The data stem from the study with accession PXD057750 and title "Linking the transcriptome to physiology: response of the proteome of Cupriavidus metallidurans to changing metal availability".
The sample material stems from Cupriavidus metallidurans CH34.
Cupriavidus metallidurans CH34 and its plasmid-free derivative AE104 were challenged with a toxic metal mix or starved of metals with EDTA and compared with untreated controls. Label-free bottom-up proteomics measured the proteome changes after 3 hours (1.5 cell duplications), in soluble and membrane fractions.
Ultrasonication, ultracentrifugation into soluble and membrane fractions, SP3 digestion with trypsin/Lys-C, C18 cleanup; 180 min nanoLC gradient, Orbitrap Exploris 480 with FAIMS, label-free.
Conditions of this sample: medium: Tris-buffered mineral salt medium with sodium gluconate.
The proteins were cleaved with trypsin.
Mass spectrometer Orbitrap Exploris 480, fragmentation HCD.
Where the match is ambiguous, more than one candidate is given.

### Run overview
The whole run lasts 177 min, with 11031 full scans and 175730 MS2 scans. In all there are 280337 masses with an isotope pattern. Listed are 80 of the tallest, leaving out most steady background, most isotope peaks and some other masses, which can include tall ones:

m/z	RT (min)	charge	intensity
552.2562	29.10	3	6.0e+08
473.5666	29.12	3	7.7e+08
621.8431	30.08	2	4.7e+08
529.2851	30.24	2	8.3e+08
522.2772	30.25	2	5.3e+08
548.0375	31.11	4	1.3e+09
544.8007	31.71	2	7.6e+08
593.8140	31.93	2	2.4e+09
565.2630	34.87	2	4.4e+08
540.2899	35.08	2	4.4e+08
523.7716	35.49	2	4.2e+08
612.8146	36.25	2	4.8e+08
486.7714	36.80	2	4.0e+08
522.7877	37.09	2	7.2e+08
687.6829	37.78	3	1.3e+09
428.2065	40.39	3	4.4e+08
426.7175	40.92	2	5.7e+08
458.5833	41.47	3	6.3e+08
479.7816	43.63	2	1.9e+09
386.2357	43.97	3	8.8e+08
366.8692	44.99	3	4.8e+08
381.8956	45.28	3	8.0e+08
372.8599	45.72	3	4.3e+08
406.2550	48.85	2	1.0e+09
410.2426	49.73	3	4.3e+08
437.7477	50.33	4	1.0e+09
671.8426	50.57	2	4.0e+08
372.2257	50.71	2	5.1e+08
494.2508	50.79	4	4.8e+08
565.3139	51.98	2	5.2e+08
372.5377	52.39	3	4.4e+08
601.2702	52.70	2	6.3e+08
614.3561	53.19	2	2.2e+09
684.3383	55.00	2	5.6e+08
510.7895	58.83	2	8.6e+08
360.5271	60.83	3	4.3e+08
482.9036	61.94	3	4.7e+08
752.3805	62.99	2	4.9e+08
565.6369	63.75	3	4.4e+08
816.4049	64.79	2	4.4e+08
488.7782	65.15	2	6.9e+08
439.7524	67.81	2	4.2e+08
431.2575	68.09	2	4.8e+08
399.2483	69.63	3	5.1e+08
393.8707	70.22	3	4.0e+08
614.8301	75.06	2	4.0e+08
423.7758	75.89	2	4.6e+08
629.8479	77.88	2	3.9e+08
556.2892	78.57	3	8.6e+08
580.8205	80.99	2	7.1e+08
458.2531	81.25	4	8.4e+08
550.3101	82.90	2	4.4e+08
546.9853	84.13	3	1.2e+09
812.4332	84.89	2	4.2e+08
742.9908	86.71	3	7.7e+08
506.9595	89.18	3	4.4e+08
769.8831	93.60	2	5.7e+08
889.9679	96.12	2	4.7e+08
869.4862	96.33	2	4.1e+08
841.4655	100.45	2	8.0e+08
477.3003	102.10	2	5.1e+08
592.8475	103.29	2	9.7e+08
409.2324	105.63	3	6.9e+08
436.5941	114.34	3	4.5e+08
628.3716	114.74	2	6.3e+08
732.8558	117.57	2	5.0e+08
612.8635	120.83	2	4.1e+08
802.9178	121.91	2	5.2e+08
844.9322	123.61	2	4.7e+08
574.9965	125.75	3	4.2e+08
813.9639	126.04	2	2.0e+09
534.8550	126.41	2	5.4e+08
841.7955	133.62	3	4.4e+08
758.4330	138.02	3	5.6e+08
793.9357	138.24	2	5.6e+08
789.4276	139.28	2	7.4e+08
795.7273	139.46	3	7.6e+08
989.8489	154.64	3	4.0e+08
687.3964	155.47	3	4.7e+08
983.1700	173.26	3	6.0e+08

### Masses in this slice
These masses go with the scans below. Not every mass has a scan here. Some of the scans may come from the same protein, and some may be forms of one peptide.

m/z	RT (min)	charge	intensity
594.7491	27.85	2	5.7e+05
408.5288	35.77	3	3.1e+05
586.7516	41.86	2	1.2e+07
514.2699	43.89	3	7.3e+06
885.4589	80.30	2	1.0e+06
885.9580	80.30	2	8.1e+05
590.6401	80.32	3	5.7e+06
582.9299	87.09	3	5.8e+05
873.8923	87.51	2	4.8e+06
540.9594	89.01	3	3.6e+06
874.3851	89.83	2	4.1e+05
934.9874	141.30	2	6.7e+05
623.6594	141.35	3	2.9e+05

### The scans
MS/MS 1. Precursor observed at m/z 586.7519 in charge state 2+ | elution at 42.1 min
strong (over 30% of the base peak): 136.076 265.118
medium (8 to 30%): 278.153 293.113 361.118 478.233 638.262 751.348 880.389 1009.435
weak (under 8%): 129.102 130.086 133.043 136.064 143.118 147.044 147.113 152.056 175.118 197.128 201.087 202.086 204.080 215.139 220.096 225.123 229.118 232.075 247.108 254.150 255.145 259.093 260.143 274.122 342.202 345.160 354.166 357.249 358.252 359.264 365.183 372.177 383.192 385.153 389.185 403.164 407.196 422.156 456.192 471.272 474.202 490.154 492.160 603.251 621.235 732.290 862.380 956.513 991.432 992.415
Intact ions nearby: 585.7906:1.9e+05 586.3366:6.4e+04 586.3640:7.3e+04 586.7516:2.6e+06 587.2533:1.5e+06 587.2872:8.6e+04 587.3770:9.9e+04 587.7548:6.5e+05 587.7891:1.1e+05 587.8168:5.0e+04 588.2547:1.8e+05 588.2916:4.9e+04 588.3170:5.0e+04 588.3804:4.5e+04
ID: YEEIC[Carbamidomethyl]AEMK 99%
Matched peaks:
y1-H2O 129.102
y1-NH3 130.086
imm(C(cam)) 133.043
imm(Y) 136.076
y1 147.113
internal-AE 201.087
internal-C[Carbamidomethyl]A-CO 204.080
internal-C[Carbamidomethyl]A 232.075
internal-EE 259.093
y2-H2O 260.143
a2 265.118
internal-IC[Carbamidomethyl] 274.122
y2 278.153
b2 293.113
internal-IC[Carbamidomethyl]A 345.160
internal-EEI-H2O 354.166
internal-C[Carbamidomethyl]AE 361.118
internal-EEI 372.177
internal-EIC[Carbamidomethyl]-H2O 385.153
y3-H2O 389.185
internal-EIC[Carbamidomethyl] 403.164
y3 407.196
b3 422.156
internal-EIC[Carbamidomethyl]A 474.202
y4 478.233
internal-C[Carbamidomethyl]AEM 492.160
y5-NH3 621.235
y5 638.262
y6 751.348
y7-H2O 862.380
y7 880.389
y8-NH3 992.415
y8 1009.435

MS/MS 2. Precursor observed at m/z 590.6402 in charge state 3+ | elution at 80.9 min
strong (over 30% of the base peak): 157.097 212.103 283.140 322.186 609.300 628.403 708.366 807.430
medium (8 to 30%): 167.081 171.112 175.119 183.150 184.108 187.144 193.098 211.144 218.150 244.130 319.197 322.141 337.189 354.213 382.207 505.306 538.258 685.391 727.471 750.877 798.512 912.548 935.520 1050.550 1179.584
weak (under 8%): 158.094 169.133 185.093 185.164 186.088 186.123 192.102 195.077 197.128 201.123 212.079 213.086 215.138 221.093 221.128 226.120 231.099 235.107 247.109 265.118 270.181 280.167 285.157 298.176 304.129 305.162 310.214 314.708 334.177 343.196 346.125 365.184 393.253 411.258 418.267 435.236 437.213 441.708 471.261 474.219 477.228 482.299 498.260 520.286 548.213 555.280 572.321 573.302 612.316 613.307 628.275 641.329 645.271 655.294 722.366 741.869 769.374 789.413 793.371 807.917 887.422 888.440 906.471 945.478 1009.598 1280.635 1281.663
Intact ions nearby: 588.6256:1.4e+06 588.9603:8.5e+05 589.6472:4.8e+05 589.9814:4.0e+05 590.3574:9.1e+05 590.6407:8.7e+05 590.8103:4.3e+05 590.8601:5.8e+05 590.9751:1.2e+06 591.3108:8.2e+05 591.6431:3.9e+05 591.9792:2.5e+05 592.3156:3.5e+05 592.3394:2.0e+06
ID: GVLGYTEDKVVATDFR 99%
Matched peaks:
b2 157.097
y1-NH3 158.094
y1 175.119
b3 270.181
internal-GYT-H2O 304.129
y2-NH3 305.162
internal-GYT 322.141
y2 322.186
internal-LGY 334.177
internal-DKV 343.196
internal-TED 346.125
y3 437.213
internal-TEDK 474.219
y4 538.258
b6-H2O 573.302
y5 609.300
y6 708.366
y12²⁺ 722.366
y13-H2O²⁺ 741.869
y13²⁺ 750.877
y7-H2O 789.413
y7 807.430
y8 935.520
b9-H2O 945.478
y9 1050.550
y10 1179.584
y11 1280.635
Likely co-fragmented peptide: GLPNAVPLVTAK (2+), giving b2 171.112, y2 218.150, y3 319.197, b4 382.207, y4 418.267, y6 628.403, y7 727.471, y9 912.548, y10 1009.598

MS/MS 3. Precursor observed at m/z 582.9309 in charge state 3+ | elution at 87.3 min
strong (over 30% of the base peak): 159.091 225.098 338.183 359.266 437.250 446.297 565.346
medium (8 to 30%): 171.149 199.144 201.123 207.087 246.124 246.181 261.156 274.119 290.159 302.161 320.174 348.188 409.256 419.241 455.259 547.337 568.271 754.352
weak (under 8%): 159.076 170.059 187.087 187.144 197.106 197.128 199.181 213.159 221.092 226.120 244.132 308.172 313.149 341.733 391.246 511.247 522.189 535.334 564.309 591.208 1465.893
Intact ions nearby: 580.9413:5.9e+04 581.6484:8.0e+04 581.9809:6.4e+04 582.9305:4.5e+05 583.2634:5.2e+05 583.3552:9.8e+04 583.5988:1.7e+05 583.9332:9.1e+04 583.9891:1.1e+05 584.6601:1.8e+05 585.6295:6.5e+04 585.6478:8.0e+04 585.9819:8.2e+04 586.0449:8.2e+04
ID: VVSWYDNEWGYSNK 90%
Matched peaks:
imm(W) 159.091
a2 171.149
b2 199.144
y2-NH3 244.132
y2 261.156
y3 348.188
y4 511.247
y5 568.271
y6 754.352

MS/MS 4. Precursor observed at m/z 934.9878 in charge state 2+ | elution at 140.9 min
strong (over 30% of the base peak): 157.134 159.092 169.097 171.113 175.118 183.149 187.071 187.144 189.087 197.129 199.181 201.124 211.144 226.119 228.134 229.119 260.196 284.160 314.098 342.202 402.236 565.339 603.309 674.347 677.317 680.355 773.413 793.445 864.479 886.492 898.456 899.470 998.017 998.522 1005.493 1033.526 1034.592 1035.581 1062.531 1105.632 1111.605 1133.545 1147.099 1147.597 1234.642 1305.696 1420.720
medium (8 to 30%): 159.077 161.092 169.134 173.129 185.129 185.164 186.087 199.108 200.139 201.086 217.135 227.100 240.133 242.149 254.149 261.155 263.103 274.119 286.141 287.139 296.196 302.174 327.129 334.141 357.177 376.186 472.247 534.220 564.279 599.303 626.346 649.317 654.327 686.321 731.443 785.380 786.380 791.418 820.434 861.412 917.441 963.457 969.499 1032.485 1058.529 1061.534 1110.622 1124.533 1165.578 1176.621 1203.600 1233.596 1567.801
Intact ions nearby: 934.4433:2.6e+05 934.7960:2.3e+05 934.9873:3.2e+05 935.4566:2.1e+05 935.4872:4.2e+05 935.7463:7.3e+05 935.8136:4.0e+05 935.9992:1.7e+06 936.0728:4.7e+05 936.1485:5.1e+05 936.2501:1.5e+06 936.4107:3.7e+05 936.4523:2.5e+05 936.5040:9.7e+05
ID: TSIFDAEAGIALDGTFIK 99%
Matched peaks:
a2 161.092
b2 189.087
internal-AGI 242.149
y2 260.196
b3-H2O 284.160
internal-LDG 286.141
b3 302.174
internal-FDA 334.141
internal-ALDG 357.177
internal-IFD 376.186
y5 565.339
y6 680.355
y7 793.445
y8 864.479
b10 1005.493
y10 1034.592
b11-H2O 1058.529
y11 1105.632
y13 1305.696
y14 1420.720
y15 1567.801
Likely co-fragmented peptide: SDKPVVVVGSMRPGTALGADGALNLYDAVLVASNPASK (4+), giving y4 402.236, y6 603.309, y7 674.347, y8 773.413

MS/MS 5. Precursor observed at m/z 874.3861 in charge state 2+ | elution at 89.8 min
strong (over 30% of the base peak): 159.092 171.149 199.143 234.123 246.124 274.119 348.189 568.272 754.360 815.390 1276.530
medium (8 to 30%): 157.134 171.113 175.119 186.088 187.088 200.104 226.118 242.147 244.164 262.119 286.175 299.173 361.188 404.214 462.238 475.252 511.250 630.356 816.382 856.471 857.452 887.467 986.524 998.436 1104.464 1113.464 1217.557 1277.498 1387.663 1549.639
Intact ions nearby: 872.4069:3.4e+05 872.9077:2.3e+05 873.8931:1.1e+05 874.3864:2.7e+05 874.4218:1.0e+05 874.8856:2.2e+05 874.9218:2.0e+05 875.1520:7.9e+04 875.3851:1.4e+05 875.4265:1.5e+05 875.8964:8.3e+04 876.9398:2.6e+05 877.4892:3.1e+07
Compared with scan 3, the neutral mass is about 0.99 Da heavier. The peaks in common include scan 3's b2, y3, y4, y5 and y6.
ID: VVSWYDN[Deamidated]EWGYSNK 95%
Matched peaks:
imm(W) 159.092
a2 171.149
b2 199.143
internal-SW-CO 246.124
internal-SW 274.119
b3 286.175
y3 348.189
y4 511.250
y5 568.272
y6 754.360
y8 998.436
y9 1113.464
y10 1276.530
y12 1549.639

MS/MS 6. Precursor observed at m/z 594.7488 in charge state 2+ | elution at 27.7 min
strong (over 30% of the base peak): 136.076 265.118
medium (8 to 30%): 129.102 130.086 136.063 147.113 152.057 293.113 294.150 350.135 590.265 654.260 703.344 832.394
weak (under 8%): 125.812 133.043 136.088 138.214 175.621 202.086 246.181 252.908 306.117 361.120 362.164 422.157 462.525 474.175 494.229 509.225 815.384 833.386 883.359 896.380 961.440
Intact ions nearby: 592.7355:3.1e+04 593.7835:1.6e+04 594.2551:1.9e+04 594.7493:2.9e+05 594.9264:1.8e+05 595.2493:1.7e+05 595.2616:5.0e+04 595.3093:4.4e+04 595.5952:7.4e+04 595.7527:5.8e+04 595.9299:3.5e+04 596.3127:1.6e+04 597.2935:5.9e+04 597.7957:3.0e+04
Relative to scan 1, this peptide measures about 15.99 Da heavier. Shared peaks include scan 1's b2, b3 and y1. Shifted by that mass: that scan's y2 to 294.150, y4 to 494.229, y5 to 654.260, y7 to 896.380.
ID: YEEIC[Carbamidomethyl]AEM[Oxidation]K 99%
Matched peaks:
y1-H2O 129.102
y1-NH3 130.086
imm(C(cam)) 133.043
imm(Y) 136.076
y1 147.113
a2 265.118
b2 293.113
y2 294.150
internal-C[Carbamidomethyl]AE 361.120
b3 422.157
y4 494.229
y5-CH4SO 590.265
y5 654.260
y6-CH4SO 703.344
y7 896.380

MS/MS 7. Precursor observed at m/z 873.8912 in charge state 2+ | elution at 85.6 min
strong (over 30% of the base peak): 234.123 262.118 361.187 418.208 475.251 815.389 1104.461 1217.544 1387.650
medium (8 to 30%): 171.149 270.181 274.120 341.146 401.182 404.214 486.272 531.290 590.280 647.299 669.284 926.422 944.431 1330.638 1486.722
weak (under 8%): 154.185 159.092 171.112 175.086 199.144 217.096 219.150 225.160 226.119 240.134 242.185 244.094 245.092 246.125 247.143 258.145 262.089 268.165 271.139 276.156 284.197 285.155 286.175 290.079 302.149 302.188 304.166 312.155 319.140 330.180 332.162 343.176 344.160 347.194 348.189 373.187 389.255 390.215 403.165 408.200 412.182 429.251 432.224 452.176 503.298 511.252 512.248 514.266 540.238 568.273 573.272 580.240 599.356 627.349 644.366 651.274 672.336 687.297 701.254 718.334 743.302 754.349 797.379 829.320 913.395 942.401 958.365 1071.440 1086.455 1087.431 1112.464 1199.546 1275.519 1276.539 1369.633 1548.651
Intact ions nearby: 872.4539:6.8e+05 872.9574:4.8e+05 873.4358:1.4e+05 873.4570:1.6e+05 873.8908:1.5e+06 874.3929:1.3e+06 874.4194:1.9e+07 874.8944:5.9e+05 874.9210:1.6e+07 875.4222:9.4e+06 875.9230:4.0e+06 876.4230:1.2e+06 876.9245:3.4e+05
The same neutral mass as scan 3, at another charge, but 2 min earlier. Shared peaks include scan 3's b2, y3, y4, y5 and y6.
ID: VVSWYDNEWGYSNK 90%
Matched peaks:
imm(W) 159.092
a2 171.149
b2 199.144
b3-H2O 268.165
b3 286.175
y3-H2O 330.180
y3 348.189
y4 511.252
y5 568.273
y6 754.349
y9 1112.464
y10 1275.519
y12 1548.651
Likely co-fragmented peptide: NFVGILC[Carbamidomethyl]EPAGDAGAEK (2+), giving b2 262.118, y2 276.156, y3 347.194, b3 361.187, y4 404.214, b4 418.208, y5 475.251, b5 531.290, y6 590.280, y7 647.299, y8 718.334, y9 815.389, y10 944.431, y11 1104.461, y12 1217.544, y13 1330.638, y14 1387.650, y15 1486.722

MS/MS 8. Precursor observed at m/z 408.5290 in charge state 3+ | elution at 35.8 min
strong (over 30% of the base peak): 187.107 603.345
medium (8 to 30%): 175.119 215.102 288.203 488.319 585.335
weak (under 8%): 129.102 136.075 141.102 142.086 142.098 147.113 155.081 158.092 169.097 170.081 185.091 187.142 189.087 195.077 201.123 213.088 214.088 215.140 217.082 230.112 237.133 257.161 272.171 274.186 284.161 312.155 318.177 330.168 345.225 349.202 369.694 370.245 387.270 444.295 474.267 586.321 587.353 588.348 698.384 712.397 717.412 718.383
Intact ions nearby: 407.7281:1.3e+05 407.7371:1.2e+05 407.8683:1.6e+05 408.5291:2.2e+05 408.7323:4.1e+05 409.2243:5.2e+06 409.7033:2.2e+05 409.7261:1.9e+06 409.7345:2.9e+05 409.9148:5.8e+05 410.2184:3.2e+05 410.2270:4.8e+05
ID: no peptide assigned

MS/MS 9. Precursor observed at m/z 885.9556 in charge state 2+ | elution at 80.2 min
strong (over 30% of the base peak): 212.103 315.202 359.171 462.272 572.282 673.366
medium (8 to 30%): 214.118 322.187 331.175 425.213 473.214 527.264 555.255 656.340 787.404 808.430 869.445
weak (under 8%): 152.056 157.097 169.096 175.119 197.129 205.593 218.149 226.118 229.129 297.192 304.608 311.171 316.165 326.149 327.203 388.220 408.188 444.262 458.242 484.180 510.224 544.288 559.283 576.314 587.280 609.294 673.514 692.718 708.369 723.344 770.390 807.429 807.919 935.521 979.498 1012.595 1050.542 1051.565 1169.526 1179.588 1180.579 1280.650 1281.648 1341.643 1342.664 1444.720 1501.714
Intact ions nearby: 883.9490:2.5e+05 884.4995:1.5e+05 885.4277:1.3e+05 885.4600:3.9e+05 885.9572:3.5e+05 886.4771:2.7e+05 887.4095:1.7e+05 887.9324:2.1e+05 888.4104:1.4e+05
ID: GVLGYTEDKVVATDFR isolated at M+1 90%
Matched peaks:
b2 157.097
y1 175.119
y2 322.187
b4 327.203
y5 609.294
y6 708.369
y7 807.429
y7 13C 808.430
y8 935.521
y9 1050.542
y10 1179.588
y11 1280.650
y11 13C 1281.648

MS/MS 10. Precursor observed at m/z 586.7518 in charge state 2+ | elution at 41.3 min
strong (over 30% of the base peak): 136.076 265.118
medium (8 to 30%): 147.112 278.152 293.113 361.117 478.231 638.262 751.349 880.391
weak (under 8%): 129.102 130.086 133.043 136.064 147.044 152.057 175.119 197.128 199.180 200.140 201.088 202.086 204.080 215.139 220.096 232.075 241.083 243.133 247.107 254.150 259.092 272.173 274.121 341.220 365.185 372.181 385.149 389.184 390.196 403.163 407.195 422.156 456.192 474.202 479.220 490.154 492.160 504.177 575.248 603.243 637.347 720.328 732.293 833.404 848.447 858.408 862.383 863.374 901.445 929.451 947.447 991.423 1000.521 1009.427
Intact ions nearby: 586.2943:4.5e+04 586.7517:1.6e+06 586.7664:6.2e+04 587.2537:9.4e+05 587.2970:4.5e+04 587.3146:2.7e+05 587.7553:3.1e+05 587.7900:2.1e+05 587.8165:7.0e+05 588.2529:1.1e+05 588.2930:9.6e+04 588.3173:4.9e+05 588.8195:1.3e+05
The same precursor as scan 1. The peaks in common include scan 1's y1, y2, y3, y4, y5, y6, y7 and y8.
ID: YEEIC[Carbamidomethyl]AEMK 99%
Matched peaks:
y1-H2O 129.102
y1-NH3 130.086
imm(C(cam)) 133.043
imm(Y) 136.076
y1 147.112
internal-AE 201.088
internal-C[Carbamidomethyl]A-CO 204.080
internal-EI-CO 215.139
internal-C[Carbamidomethyl]A 232.075
internal-EE-H2O 241.083
internal-EI 243.133
internal-EE 259.092
a2 265.118
internal-IC[Carbamidomethyl] 274.121
y2 278.152
b2 293.113
internal-C[Carbamidomethyl]AE 361.117
y3-H2O 389.184
internal-EIC[Carbamidomethyl] 403.163
y3 407.195
b3 422.156
internal-EIC[Carbamidomethyl]A 474.202
y4 478.231
internal-C[Carbamidomethyl]AEM 492.160
y5 638.262
y6 751.349
y7-H2O 862.383
y7 880.391
y8-H2O 991.423
y8 1009.427

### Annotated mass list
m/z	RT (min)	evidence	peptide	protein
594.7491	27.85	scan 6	YEEIC[Carbamidomethyl]AEM[Oxidation]K	cbbG2
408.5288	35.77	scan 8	unlabelled	-
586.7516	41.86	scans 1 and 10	YEEIC[Carbamidomethyl]AEMK	cbbG2
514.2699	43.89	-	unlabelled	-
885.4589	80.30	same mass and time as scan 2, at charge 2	GVLGYTEDKVVATDFR	cbbG2
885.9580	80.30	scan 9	GVLGYTEDKVVATDFR isolated at M+1	cbbG2
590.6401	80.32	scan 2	GVLGYTEDKVVATDFR	cbbG2
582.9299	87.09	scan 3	VVSWYDNEWGYSNK	cbbG2
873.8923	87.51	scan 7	VVSWYDNEWGYSNK	cbbG2
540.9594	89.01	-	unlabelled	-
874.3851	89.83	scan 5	VVSWYDN[Deamidated]EWGYSNK	cbbG2
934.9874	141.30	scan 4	TSIFDAEAGIALDGTFIK	cbbG2
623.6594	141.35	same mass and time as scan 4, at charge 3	TSIFDAEAGIALDGTFIK	cbbG2

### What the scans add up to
- Scans 1, 2, 3, 4, 5, 6, 7, 9 and 10: 4 peptides of Glyceraldehyde-3-phosphate dehydrogenase (cbbG2, Q1LJ24). These scans cover residues 254-262, 271-286 and 291-322 of its 332 residues.